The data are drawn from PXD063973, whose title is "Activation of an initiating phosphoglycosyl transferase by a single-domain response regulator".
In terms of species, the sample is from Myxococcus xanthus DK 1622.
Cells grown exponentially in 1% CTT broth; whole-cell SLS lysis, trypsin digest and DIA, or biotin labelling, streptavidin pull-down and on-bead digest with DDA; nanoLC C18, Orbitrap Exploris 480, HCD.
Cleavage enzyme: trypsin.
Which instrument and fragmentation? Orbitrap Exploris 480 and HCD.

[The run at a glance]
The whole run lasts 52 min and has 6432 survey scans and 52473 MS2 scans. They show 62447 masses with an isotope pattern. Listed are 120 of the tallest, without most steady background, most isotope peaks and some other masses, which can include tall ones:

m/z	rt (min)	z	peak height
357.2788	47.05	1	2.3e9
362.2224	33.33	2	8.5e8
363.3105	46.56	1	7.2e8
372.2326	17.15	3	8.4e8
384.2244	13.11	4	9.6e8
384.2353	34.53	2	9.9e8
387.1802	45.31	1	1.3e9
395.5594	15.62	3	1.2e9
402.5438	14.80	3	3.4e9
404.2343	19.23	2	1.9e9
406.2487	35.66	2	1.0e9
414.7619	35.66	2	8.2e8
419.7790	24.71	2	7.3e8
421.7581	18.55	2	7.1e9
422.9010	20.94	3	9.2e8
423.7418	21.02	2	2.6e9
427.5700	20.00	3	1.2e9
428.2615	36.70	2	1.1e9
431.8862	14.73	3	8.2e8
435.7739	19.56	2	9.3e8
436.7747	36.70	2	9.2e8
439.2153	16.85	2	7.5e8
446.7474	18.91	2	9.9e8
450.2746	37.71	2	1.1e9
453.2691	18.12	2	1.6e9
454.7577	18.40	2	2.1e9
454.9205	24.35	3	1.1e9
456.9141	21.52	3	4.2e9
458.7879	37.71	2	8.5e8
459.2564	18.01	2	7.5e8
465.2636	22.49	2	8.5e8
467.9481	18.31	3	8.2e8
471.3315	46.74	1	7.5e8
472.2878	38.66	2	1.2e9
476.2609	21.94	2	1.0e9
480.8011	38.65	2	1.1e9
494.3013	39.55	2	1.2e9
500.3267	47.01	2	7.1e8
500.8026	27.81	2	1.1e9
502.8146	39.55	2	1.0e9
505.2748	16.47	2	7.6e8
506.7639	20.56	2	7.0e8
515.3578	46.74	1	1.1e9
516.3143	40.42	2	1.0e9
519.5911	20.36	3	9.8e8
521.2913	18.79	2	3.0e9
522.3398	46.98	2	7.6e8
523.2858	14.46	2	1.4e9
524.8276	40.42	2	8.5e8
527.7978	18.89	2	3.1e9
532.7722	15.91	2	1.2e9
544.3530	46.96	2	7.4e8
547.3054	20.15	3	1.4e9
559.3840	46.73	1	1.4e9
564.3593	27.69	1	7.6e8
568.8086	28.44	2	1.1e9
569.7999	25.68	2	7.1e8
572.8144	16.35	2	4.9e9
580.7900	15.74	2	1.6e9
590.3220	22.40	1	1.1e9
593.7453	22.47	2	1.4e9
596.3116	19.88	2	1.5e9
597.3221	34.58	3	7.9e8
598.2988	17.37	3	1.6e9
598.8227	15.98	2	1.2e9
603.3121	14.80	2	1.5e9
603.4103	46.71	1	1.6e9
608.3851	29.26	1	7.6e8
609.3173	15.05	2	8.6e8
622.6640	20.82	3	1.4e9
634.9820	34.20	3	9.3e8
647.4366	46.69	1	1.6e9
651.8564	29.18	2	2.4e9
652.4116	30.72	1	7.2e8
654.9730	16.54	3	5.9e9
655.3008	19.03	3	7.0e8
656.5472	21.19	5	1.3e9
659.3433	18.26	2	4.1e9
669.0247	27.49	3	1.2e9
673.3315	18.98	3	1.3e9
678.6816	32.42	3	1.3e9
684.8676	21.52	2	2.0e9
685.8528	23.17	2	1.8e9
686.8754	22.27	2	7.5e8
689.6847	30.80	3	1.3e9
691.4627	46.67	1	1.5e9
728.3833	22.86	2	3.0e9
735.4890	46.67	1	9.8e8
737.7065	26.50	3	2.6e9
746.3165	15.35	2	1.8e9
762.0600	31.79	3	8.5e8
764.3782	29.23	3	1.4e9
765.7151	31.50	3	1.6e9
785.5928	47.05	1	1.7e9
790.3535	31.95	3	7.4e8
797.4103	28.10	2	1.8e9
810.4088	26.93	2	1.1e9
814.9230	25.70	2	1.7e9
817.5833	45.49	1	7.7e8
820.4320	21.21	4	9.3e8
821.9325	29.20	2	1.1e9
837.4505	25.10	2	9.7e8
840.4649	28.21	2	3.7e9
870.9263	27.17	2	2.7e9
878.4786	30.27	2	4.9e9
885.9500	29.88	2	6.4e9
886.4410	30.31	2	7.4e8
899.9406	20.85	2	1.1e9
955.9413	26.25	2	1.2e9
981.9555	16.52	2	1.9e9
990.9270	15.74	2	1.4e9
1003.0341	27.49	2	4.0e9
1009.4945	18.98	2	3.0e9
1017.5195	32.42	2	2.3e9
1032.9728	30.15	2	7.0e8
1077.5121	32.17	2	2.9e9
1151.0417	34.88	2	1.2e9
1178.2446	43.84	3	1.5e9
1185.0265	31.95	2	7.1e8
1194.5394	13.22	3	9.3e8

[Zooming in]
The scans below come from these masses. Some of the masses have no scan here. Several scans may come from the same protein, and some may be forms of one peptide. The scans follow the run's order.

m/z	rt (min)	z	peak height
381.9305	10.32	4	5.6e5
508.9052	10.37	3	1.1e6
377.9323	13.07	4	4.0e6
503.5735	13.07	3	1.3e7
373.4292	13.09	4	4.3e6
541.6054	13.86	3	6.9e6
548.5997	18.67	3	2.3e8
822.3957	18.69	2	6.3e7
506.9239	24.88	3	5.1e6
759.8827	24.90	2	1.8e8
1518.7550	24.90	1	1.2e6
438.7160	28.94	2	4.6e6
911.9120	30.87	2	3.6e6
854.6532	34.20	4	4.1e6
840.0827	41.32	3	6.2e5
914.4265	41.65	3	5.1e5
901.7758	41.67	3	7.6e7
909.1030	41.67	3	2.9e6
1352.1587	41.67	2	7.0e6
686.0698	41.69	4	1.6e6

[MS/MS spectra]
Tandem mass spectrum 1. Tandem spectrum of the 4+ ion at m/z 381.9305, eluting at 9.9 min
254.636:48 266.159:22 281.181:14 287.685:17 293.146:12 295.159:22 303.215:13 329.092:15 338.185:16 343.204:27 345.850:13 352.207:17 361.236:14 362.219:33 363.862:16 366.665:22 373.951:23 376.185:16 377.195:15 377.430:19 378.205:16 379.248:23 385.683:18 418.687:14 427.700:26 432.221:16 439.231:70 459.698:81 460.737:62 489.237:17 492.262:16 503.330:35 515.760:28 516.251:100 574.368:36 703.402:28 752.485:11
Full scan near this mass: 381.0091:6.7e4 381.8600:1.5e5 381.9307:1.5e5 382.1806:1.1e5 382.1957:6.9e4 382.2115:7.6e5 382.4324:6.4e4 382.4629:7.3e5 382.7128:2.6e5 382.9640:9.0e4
Ranked matches:
1. FRGHSM(ox)ADPATYR: 90%
Source protein: Pyruvate dehydrogenase E1 component subunit alpha (pdhA, Q1D8Y8)
What each peak is:
  293.146 b5++
  295.159 y5-H2O++
  338.185 y2
  366.665 b6++
  377.430 precursor-H2O++++
  439.231 y3
  459.698 b8++
  492.262 y4-H2O

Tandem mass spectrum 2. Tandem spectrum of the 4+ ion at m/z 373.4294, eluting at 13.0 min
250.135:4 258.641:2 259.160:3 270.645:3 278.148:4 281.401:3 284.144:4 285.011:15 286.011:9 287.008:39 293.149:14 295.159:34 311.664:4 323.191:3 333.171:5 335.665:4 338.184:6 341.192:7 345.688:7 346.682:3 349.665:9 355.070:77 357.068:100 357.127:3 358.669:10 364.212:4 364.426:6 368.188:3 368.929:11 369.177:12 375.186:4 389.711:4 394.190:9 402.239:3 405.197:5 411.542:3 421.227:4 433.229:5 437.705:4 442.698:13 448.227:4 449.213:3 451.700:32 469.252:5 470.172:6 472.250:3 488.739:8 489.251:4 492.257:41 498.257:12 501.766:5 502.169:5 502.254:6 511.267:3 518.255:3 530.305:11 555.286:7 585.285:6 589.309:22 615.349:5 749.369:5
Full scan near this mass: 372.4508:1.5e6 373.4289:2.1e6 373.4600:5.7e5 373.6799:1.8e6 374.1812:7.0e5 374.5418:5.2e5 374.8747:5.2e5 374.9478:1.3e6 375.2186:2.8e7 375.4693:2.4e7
Ranked matches:
1. FRGHSMADPAT(-h2o)YR: 90%
Source protein: Pyruvate dehydrogenase E1 component subunit alpha (pdhA, Q1D8Y8)
What each peak is:
  284.144 b5-H2O++
  293.149 b5++
  295.159 y5++
  338.184 y2
  349.665 b6-H2O++
  358.669 b6++
  368.929 precursor-H2O++++
  369.177 precursor-NH3++++
  394.190 b7++
  421.227 y3
  442.698 b8-H2O++
  451.700 b8++
  492.257 y4
  498.257 b4
  585.285 b5
  589.309 y5

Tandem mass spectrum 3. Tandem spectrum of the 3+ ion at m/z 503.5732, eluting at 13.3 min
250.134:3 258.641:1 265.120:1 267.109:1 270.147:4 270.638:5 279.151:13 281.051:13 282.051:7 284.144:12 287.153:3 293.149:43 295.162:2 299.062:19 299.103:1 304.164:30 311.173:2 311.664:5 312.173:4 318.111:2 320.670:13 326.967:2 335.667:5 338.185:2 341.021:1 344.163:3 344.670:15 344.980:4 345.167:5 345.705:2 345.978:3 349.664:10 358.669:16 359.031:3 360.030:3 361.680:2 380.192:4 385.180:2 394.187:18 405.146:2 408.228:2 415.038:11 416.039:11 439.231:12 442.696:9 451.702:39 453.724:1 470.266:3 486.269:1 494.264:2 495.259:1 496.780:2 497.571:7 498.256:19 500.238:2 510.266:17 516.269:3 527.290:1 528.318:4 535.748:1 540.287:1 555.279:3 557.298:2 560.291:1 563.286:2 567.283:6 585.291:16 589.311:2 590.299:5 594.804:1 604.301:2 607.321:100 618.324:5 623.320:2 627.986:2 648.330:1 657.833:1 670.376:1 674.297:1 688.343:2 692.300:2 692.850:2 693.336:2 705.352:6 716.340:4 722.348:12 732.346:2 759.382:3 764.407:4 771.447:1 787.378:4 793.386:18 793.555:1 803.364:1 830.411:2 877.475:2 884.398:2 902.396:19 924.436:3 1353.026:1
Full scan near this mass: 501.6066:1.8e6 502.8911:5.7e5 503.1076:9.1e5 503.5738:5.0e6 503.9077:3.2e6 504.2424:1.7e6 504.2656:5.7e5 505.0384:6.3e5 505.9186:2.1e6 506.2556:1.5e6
Compared with scan 1, this peptide measures about 16.00 Da lighter. The peaks in common include scan 1's b5++, y2 and y3. Moved by the same mass, divided by the ion's charge: that scan's b6++ to 358.669, b8++ to 451.702.
Ranked matches:
1. FRGHSMADPATYR: 99%
Source protein: Pyruvate dehydrogenase E1 component subunit alpha (pdhA, Q1D8Y8)
What each peak is:
  265.120 int TY
  270.147 int PAT
  284.144 b5-H2O++
  287.153 b2-NH3
  293.149 b5++
  295.162 y5-H2O++
  304.164 y5++
  318.111 int MAD
  338.185 y2
  349.664 b6-H2O++
  358.669 b6++
  361.680 y6++
  385.180 b7-H2O++
  394.187 b7++
  405.146 int SMAD
  439.231 y3
  442.696 b8-H2O++
  451.702 b8++
  470.266 a4
  497.571 precursor-H2O+++
  498.256 b4
  510.266 y4
  535.748 b10++
  557.298 a5
  567.283 b5-H2O
  585.291 b5
  589.311 y5-H2O
  590.299 y5-NH3
  607.321 y5
  722.348 y6
  793.386 y7
  902.396 b8
  924.436 y8

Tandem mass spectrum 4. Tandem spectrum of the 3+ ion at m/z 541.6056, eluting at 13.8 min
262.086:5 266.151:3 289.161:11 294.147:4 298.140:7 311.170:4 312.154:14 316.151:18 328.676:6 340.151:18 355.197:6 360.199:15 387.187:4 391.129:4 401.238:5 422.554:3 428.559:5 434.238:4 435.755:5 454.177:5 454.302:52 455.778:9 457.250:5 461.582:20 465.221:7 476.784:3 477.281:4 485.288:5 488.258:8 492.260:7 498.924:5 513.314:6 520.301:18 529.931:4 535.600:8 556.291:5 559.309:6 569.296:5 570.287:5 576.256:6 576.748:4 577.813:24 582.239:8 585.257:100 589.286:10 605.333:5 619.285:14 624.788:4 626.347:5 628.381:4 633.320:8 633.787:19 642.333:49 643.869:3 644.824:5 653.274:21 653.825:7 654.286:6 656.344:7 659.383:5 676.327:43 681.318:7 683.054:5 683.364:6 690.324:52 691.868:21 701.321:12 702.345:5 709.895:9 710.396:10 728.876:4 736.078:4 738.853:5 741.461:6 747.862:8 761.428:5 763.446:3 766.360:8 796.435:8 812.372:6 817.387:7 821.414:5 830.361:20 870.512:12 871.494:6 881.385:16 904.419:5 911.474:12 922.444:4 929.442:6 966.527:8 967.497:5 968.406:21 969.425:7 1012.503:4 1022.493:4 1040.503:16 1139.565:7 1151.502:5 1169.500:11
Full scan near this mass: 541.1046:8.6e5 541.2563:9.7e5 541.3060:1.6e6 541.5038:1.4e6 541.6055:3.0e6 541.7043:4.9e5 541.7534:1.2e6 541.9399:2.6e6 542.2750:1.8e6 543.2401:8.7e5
Ranked matches:
1. (pyro)-QEVEDERKGDPIPK: 99%
Source protein: Pyruvate dehydrogenase E1 component subunit alpha (pdhA, Q1D8Y8)
What each peak is:
  312.154 a3
  340.151 b3
  428.559 y11+++
  454.302 y4
  455.778 y8++
  457.250 int RKGD
  461.582 y12+++
  520.301 y9++
  535.600 precursor-H2O+++
  569.296 y10-NH3++
  576.256 b10-H2O++
  576.748 b10-NH3++
  577.813 y10++
  585.257 b10++
  626.347 y6
  633.787 b11++
  642.333 y11++
  681.318 b12-H2O++
  690.324 b12++
  691.868 y12++
  738.853 b13++
  1151.502 b10-H2O
  1169.500 b10
Further peaks fit a co-eluting peptide: LSDLAQC(cam)M(ox)K [z=2] - y2 294.147, b3 316.151, y3 454.177, y4 582.239, y5 653.274, y6 766.360, y7 881.385

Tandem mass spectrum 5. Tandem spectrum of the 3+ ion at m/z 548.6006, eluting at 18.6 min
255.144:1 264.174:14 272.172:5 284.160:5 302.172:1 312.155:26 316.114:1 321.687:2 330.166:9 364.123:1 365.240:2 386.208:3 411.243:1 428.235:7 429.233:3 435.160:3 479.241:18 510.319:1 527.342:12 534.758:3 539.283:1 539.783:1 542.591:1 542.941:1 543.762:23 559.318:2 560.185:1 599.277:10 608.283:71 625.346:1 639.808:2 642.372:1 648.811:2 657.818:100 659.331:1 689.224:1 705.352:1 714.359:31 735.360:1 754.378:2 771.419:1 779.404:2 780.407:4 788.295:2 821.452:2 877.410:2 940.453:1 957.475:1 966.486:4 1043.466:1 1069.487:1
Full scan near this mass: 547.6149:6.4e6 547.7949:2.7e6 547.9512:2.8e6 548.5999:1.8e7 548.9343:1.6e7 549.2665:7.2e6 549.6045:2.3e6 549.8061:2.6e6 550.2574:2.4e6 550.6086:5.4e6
Ranked matches:
1. DTIVEEGEEDVRPR: 99%
Source protein: Pyruvate dehydrogenase E1 component subunit alpha (pdhA, Q1D8Y8)
What each peak is:
  255.144 y2-NH3
  264.174 y4++
  272.172 y2
  302.172 a3
  312.155 b3-H2O
  316.114 int EEG
  321.687 y5++
  330.166 b3
  386.208 y6++
  411.243 y3-NH3
  429.233 b4
  479.241 y8++
  510.319 y4-NH3
  527.342 y4
  534.758 y9-H2O++
  542.591 precursor-H2O+++
  543.762 y9++
  599.277 y10-H2O++
  608.283 y10++
  625.346 y5-NH3
  642.372 y5
  648.811 y11-H2O++
  657.818 y11++
  705.352 y12-H2O++
  714.359 y12++
  754.378 y6-NH3
  940.453 y8-NH3
  957.475 y8
  1069.487 y9-NH3

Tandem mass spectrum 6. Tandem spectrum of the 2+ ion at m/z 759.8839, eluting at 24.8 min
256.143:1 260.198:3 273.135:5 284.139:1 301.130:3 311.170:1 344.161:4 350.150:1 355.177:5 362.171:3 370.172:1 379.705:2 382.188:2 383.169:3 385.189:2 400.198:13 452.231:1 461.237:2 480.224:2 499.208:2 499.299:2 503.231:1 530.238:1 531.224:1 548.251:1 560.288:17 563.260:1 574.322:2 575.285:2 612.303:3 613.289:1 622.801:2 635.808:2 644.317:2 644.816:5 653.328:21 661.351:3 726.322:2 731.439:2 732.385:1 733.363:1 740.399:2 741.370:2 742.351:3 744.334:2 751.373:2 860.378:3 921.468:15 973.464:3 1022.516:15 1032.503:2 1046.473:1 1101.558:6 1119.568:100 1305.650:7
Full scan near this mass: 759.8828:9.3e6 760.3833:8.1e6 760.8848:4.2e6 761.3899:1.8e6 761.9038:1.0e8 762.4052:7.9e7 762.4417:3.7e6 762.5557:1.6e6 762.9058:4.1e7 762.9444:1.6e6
Ranked matches:
1. VNWPTYPSGQELK: 99%
Source protein: Pyruvate dehydrogenase E1 component subunit alpha (pdhA, Q1D8Y8)
What each peak is:
  256.143 int WP-CO
  260.198 y2
  273.135 int NW-CO
  284.139 int WP
  301.130 int NW
  344.161 int PTY-H2O
  362.171 int PTY
  370.172 int PSGQ
  379.705 y7++
  382.188 b3-H2O
  383.169 b3-NH3
  385.189 int WPT
  400.198 b3
  452.231 y8-H2O++
  461.237 y8++
  480.224 b4-NH3
  548.251 int WPTY
  560.288 y10++
  574.322 y5
  612.303 int PSGQEL
  644.816 y11-NH3++
  653.328 y11++
  661.351 y6
  740.399 y7-H2O
  744.334 b6-NH3
  751.373 precursor-NH3++
  921.468 y8
  1022.516 y9
  1101.558 y10-H2O
  1119.568 y10
  1305.650 y11

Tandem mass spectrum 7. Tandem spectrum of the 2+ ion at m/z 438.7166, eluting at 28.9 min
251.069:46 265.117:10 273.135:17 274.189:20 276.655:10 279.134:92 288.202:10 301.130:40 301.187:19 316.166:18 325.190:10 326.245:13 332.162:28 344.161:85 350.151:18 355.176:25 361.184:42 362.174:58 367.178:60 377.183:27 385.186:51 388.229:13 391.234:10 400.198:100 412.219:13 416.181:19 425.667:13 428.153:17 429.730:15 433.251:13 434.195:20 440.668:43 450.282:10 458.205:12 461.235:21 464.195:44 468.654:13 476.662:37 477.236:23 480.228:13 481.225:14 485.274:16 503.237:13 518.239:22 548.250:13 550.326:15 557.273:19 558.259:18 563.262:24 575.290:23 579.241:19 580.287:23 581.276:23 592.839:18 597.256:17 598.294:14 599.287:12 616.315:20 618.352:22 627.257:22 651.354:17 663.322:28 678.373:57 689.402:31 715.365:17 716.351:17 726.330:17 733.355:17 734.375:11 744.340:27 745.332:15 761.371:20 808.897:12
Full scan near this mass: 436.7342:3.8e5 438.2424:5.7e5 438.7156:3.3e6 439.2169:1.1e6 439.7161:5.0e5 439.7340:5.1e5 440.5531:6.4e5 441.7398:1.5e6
Against scan 6, the neutral mass is about 642.33 Da lighter. Shared peaks include that scan's b3. Moved by the same mass: that scan's y8 to 279.134 (y2 here), y10 to 477.236 (y4 here), y11 to 663.322 (y5 here).
Ranked matches:
1. VNWPTYP: 85%
2. something else: 15%
Source protein: Pyruvate dehydrogenase E1 component subunit alpha (pdhA, Q1D8Y8)
What each peak is:
  279.134 y2
  362.174 y3-H2O
  367.178 int WPT-H2O
  385.186 int WPT
  400.198 b3
  477.236 y4
  480.228 b4-NH3
  548.250 int WPTY
  580.287 b5-H2O
  581.276 b5-NH3
  598.294 b5
  663.322 y5
  744.340 b6-NH3
  761.371 b6

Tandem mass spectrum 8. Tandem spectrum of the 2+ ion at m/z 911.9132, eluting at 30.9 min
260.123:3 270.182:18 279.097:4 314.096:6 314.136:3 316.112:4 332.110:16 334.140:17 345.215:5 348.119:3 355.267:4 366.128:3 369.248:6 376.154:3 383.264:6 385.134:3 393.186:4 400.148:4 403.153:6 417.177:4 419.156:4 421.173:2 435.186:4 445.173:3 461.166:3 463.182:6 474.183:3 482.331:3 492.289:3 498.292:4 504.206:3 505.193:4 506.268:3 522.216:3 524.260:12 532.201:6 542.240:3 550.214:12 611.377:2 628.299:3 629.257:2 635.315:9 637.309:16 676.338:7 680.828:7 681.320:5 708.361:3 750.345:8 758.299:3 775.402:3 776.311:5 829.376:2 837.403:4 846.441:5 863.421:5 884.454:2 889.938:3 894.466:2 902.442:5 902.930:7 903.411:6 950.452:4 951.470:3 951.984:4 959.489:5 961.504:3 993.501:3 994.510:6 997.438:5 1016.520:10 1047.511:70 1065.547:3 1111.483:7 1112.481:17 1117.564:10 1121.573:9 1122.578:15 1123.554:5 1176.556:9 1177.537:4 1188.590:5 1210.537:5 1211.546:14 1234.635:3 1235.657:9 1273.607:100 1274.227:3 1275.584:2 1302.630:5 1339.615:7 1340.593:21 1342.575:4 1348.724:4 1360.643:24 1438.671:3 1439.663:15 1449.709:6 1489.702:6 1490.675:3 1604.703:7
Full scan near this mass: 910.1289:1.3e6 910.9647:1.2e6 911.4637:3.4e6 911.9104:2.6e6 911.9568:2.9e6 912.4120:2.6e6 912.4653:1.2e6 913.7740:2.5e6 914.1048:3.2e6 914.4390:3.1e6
Ranked matches:
1. FADESPEPSLDELW(diox)R: 90%
Source protein: Pyruvate dehydrogenase E1 component subunit alpha (pdhA, Q1D8Y8)
What each peak is:
  314.096 int DES-H2O
  314.136 int ESP
  316.112 int ADE
  332.110 int DES
  334.140 b3
  393.186 y2
  435.186 a4
  445.173 b4-H2O
  463.182 b4
  506.268 y3
  522.216 a5
  524.260 y8++
  532.201 b5-H2O
  550.214 b5
  628.299 y10-H2O++
  629.257 b6-H2O
  635.315 y4
  637.309 y10++
  680.828 y11++
  750.345 y5
  758.299 b7-H2O
  776.311 b7
  829.376 y14-H2O++
  863.421 y6
  903.411 precursor-NH3++
  950.452 y7
  1047.511 y8
  1176.556 y9
  1273.607 y10
  1360.643 y11
  1489.702 y12
  1604.703 y13

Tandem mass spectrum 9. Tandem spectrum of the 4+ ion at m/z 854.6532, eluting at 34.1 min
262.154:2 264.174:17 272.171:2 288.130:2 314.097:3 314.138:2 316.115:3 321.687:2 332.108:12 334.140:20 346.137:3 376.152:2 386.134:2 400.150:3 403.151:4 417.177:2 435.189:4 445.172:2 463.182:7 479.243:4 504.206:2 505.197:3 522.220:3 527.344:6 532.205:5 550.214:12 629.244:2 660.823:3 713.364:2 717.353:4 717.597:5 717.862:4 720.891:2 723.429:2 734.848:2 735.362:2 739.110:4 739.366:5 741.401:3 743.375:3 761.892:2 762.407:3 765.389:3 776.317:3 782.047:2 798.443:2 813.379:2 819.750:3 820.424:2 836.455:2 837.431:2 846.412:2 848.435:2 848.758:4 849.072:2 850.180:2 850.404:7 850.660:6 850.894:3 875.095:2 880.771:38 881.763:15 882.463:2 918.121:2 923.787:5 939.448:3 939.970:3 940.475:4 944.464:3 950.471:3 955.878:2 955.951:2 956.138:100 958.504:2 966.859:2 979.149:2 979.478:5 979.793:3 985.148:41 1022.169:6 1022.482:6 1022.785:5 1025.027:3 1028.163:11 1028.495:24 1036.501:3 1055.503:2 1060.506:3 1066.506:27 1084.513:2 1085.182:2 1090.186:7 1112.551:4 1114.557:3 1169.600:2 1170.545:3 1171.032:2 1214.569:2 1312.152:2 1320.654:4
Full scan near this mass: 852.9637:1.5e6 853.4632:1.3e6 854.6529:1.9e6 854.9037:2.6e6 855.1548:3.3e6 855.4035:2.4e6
Against scan 5, the neutral mass is about 1771.80 Da heavier. The peaks in common include that scan's y2, y4, y4++, y5++ and y8++.
Ranked matches:
1. FADESPEPSLDELWRDTIVEEGEEDVRPR: 90%
Source protein: Pyruvate dehydrogenase E1 component subunit alpha (pdhA, Q1D8Y8)
What each peak is:
  264.174 y4++
  272.171 y2
  314.097 int DES-H2O
  314.138 int ESP
  316.115 int ADE
  321.687 y5++
  332.108 int DES
  334.140 b3
  403.151 int ADES
  435.189 a4
  445.172 b4-H2O
  463.182 b4
  479.243 y8++
  522.220 a5
  527.344 y4
  532.205 b5-H2O
  550.214 b5
  743.375 y18+++
  776.317 b7
  850.404 precursor-NH3++++
  850.660 precursor-NH3++++ M+1
  880.771 y22+++
  923.787 y23+++
  956.138 y24+++
  985.148 y25+++
  1028.163 y26+++
  1028.495 y26+++ M+1
  1066.506 y27+++
  1090.186 y28+++
  1114.557 y18++
  1312.152 y22-NH3++
  1320.654 y22++

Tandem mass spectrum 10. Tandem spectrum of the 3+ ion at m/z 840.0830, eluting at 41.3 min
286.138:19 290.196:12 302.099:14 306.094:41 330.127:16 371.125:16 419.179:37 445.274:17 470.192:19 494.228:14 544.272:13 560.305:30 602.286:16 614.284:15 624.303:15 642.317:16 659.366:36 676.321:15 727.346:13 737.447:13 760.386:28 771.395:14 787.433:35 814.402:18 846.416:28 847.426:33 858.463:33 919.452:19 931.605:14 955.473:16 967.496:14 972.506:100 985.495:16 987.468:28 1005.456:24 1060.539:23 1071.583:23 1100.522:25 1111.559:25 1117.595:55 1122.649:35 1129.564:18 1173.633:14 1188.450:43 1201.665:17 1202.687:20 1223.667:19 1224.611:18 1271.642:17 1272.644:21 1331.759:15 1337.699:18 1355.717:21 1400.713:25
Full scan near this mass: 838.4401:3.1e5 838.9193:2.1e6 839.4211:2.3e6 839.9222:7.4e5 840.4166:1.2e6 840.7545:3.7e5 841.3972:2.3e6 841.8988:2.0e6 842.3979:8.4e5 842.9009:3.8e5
Ranked matches:
1. LAQDDVFESIEAEVNAQVDQAVK: 99%
Source protein: Pyruvate dehydrogenase E1 component subunit alpha (pdhA, Q1D8Y8)
What each peak is:
  330.127 int DDV
  445.274 y4
  560.305 y5
  624.303 b6-H2O
  642.317 b6
  659.366 y6
  787.433 y7
  858.463 y8
  955.473 y9-NH3
  972.506 y9
  1005.456 b9
  1071.583 y10
  1100.522 b10-H2O
  1271.642 y12
  1272.644 y12 M+1
  1400.713 y13

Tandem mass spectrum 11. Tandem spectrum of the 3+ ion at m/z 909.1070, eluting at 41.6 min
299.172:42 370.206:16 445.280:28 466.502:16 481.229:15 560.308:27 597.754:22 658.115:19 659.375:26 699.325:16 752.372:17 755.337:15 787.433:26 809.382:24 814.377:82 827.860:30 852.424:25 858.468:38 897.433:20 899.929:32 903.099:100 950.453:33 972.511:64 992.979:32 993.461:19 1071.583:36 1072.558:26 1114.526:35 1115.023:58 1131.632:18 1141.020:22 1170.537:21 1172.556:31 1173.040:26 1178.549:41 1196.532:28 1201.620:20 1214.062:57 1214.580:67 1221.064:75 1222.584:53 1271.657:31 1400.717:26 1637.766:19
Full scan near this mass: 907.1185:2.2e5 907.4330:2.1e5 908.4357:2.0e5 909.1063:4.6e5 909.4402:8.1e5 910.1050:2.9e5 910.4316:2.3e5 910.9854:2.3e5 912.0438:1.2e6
Compared with scan 10, this peptide measures about 207.07 Da heavier. Shared peaks include that scan's y5, y6, y7, y8, y9, y10, y12 and y13.
Ranked matches:
1. QGLAQDDVFESIEAEVNAQVDQAVK with a sodium ion in place of a proton (+21.982 Da) (unlocalised): 90%
Source protein: Pyruvate dehydrogenase E1 component subunit alpha (pdhA, Q1D8Y8)
What each peak is:
  299.172 b3
  370.206 b4
  445.280 y4
  560.308 y5
  659.375 y6
  787.433 y7
  858.468 y8
  903.099 precursor-H2O+++
  972.511 y9
  1071.583 y10
  1114.526 y20++
  1115.023 y20++ M+1
  1178.549 y21++
  1214.062 y22++
  1271.657 y12
  1400.717 y13

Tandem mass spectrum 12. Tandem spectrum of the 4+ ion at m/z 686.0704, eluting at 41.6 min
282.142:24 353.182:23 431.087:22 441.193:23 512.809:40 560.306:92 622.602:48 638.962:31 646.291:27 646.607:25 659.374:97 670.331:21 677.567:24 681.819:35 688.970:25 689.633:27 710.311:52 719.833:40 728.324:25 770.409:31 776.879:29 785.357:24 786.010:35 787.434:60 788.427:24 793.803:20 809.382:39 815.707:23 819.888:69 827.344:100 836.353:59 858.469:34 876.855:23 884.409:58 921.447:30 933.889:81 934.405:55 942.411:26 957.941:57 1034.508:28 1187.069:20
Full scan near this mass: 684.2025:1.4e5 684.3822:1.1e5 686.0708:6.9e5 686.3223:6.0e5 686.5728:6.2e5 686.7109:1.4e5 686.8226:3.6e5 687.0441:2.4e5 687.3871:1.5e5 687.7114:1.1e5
Ranked matches:
1. QGLAQDDVFESIEAEVNAQVDQAVK with a calcium ion in place of two protons (+37.947 Da); the site is not settled: 40%
2. something else: 60%
Source protein: Pyruvate dehydrogenase E1 component subunit alpha (pdhA, Q1D8Y8), if the peptide is right
What each peak is:
  282.142 b3-NH3
  353.182 b4-NH3
  560.306 y5
  659.374 y6
  681.819 precursor-NH3++++
  710.311 b7-H2O
  719.833 y13++
  728.324 b7
  770.409 y7-NH3
  787.434 y7
  809.382 b8-H2O
  819.888 y15++
  858.469 y8
  884.409 y16++
  957.941 y17++

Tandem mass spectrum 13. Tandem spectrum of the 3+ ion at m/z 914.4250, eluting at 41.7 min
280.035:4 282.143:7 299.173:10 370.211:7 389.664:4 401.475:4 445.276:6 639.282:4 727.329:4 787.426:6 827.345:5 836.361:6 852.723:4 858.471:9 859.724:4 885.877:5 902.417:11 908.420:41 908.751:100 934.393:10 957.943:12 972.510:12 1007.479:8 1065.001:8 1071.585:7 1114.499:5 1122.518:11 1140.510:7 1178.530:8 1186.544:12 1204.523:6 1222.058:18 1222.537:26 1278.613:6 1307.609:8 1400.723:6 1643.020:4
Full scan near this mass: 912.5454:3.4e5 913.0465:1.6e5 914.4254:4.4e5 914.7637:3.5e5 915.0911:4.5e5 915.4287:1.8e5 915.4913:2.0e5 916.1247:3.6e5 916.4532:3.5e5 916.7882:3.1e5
Relative to scan 11, the neutral mass is about 15.95 Da heavier. Recurring here: scan 11's b3, b4, y4, y7, y8, y9, y10 and y13. Shifted by that mass, divided by the ion's charge: scan 11's y20++ to 1122.518, y21++ to 1186.544, y22++ to 1222.058.
Ranked matches:
1. QGLAQDDVFESIEAEVNAQVDQAVK plus a calcium ion in place of two protons (+37.947 Da), site not determined: 90%
Source protein: Pyruvate dehydrogenase E1 component subunit alpha (pdhA, Q1D8Y8)
What each peak is:
  282.143 b3-NH3
  299.173 b3
  370.211 b4
  445.276 y4
  787.426 y7
  858.471 y8
  908.420 precursor-H2O+++
  908.751 precursor-NH3+++
  957.943 y17++
  972.510 y9
  1007.479 y18++
  1065.001 y19++
  1071.585 y10
  1122.518 y20++
  1186.544 y21++
  1222.058 y22++
  1278.613 y23++
  1400.723 y13

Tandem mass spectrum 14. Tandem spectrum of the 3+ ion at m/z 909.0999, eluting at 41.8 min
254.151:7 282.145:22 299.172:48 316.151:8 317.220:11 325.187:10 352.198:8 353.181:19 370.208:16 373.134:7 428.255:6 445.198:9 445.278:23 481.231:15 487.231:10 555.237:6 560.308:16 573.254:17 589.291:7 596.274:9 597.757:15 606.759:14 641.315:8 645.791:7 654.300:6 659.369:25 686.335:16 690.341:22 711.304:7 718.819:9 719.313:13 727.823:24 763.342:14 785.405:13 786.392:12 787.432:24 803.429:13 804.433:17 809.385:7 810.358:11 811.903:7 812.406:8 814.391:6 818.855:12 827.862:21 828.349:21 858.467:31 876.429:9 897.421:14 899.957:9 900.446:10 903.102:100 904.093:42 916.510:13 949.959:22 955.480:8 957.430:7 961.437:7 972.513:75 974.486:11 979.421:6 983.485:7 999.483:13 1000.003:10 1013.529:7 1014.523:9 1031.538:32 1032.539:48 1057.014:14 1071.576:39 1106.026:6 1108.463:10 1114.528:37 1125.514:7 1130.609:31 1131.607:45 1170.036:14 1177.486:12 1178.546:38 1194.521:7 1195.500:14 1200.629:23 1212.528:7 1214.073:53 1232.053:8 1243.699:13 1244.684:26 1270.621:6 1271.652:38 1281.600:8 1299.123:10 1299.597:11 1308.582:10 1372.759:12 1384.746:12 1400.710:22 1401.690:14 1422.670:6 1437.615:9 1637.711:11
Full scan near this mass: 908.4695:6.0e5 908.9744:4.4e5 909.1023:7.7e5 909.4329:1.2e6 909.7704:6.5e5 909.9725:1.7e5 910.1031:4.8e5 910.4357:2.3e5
The same precursor as scan 11 and at about the same time. A modification may sit on another residue here, which would move the fragments between the two sites. The peaks in common include scan 11's y8, y9, y10, y12, y13, y20++, y21++ and y22++.
Ranked matches:
1. QGLAQDDVFESIEAEVNAQVDQAVK with a sodium ion in place of a proton (+21.982 Da); the site is not settled: 90%
Source protein: Pyruvate dehydrogenase E1 component subunit alpha (pdhA, Q1D8Y8)
What each peak is:
  282.145 b3-NH3
  299.172 b3
  317.220 y3
  352.198 b4-H2O
  353.181 b4-NH3
  370.208 b4
  428.255 y4-NH3
  445.278 y4
  481.231 b5-NH3
  560.308 y5
  596.274 b6-NH3
  659.369 y6
  711.304 b7-NH3
  787.432 y7
  809.385 b8-H2O
  810.358 b8-NH3
  858.467 y8
  876.429 y16++
  903.102 precursor-H2O+++
  949.959 y17++
  955.480 y9-NH3
  957.430 b9-NH3
  972.513 y9
  999.483 y18++
  1057.014 y19++
  1071.576 y10
  1106.026 y20-NH3++
  1108.463 b10-NH3
  1114.528 y20++
  1170.036 y21-NH3++
  1178.546 y21++
  1194.521 b11-H2O
  1195.500 b11-NH3
  1200.629 y11
  1212.528 b11
  1214.073 y22++
  1270.621 y23++
  1271.652 y12
  1299.123 y24++
  1308.582 b12-NH3
  1400.710 y13
  1437.615 b13-NH3
  1637.711 b15-NH3

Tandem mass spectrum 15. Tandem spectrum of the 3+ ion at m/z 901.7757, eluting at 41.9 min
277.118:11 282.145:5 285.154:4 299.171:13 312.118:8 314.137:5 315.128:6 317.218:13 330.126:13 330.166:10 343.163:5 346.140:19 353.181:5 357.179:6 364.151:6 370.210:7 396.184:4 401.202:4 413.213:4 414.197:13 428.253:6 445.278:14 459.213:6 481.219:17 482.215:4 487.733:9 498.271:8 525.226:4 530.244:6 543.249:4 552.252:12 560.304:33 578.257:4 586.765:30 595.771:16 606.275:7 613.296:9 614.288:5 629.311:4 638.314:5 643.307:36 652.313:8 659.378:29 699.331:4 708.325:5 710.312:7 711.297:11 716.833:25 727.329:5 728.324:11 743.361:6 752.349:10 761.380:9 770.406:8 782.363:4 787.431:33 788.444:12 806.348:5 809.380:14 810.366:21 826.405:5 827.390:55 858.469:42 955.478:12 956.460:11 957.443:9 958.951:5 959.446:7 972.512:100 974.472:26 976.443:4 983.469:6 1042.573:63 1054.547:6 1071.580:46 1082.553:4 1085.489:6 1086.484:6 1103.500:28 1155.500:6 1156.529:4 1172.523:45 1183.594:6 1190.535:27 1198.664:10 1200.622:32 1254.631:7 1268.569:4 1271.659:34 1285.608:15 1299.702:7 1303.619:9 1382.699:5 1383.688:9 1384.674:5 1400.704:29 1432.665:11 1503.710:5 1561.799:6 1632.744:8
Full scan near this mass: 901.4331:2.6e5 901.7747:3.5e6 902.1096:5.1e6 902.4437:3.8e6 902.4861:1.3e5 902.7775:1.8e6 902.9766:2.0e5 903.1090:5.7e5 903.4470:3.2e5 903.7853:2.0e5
Against scan 14, the neutral mass is about 21.97 Da lighter. The peaks in common include that scan's y6, y7, y8, y9, y10, y11, y12 and y13. Moved by the same mass: that scan's b11 to 1190.535.
Ranked matches:
1. QGLAQDDVFESIEAEVNAQVDQAVK: 99%
Source protein: Pyruvate dehydrogenase E1 component subunit alpha (pdhA, Q1D8Y8)
What each peak is:
  277.118 int FE
  282.145 b3-NH3
  285.154 int VNA
  299.171 b3
  315.128 int AQD
  317.218 y3
  330.166 int ESI
  343.163 int EVN
  346.140 int FES-H2O
  353.181 b4-NH3
  364.151 int FES
  370.210 b4
  401.202 int SIEA
  413.213 int VNAQ
  414.197 int AEVN
  428.253 y4-NH3
  445.278 y4
  459.213 int ESIE
  498.271 b5
  560.304 y5
  613.296 b6
  659.378 y6
  710.312 b7-H2O
  711.297 b7-NH3
  728.324 b7
  770.406 y7-NH3
  787.431 y7
  809.380 b8-H2O
  810.366 b8-NH3
  827.390 b8
  858.469 y8
  955.478 y9-NH3
  956.460 b9-H2O
  957.443 b9-NH3
  972.512 y9
  1054.547 y10-NH3
  1071.580 y10
  1085.489 b10-H2O
  1086.484 b10-NH3
  1103.500 b10
  1172.523 b11-H2O
  1183.594 y11-NH3
  1190.535 b11
  1200.622 y11
  1254.631 y12-NH3
  1271.659 y12
  1285.608 b12-H2O
  1303.619 b12
  1382.699 y13-H2O
  1383.688 y13-NH3
  1400.704 y13
  1432.665 b13
  1503.710 b14
  1632.744 b15

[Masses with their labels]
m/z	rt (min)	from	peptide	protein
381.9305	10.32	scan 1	FRGHSM(ox)ADPATYR	pdhA
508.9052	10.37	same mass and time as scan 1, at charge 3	FRGHSM(ox)ADPATYR	pdhA
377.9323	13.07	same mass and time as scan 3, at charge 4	FRGHSMADPATYR	pdhA
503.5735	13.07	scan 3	FRGHSMADPATYR	pdhA
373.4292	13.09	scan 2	FRGHSMADPAT(-h2o)YR	pdhA
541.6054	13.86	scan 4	(pyro)-QEVEDERKGDPIPK	pdhA
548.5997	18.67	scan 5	DTIVEEGEEDVRPR	pdhA
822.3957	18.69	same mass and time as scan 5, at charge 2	DTIVEEGEEDVRPR	pdhA
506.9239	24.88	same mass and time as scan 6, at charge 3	VNWPTYPSGQELK	pdhA
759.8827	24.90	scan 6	VNWPTYPSGQELK	pdhA
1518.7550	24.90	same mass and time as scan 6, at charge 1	VNWPTYPSGQELK	pdhA
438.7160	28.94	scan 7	VNWPTYP	pdhA
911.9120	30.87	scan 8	FADESPEPSLDELW(diox)R	pdhA
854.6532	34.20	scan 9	FADESPEPSLDELWRDTIVEEGEEDVRPR	pdhA
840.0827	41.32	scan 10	LAQDDVFESIEAEVNAQVDQAVK	pdhA
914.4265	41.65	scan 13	QGLAQDDVFESIEAEVNAQVDQAVK, carrying a calcium ion in place of two protons (+37.947 Da) at an undetermined site	pdhA
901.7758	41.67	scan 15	QGLAQDDVFESIEAEVNAQVDQAVK	pdhA
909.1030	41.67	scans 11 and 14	QGLAQDDVFESIEAEVNAQVDQAVK and a sodium ion in place of a proton (+21.982 Da), position not fixed by the fragments	pdhA
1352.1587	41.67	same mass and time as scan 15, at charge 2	QGLAQDDVFESIEAEVNAQVDQAVK	pdhA
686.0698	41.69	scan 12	QGLAQDDVFESIEAEVNAQVDQAVK with a calcium ion in place of two protons (+37.947 Da); the site is not settled (only a guess)	pdhA, if the peptide is right

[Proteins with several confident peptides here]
- Scans 1, 2, 3, 4, 5, 6, 7, 8, 9, 10, 11, 13, 14 and 15: 9 peptides of Pyruvate dehydrogenase E1 component subunit alpha (pdhA, Q1D8Y8). These scans cover residues 258-270, 273-286, 294-347 and 355-367 of its 389 residues. Scan 12 may belong here too.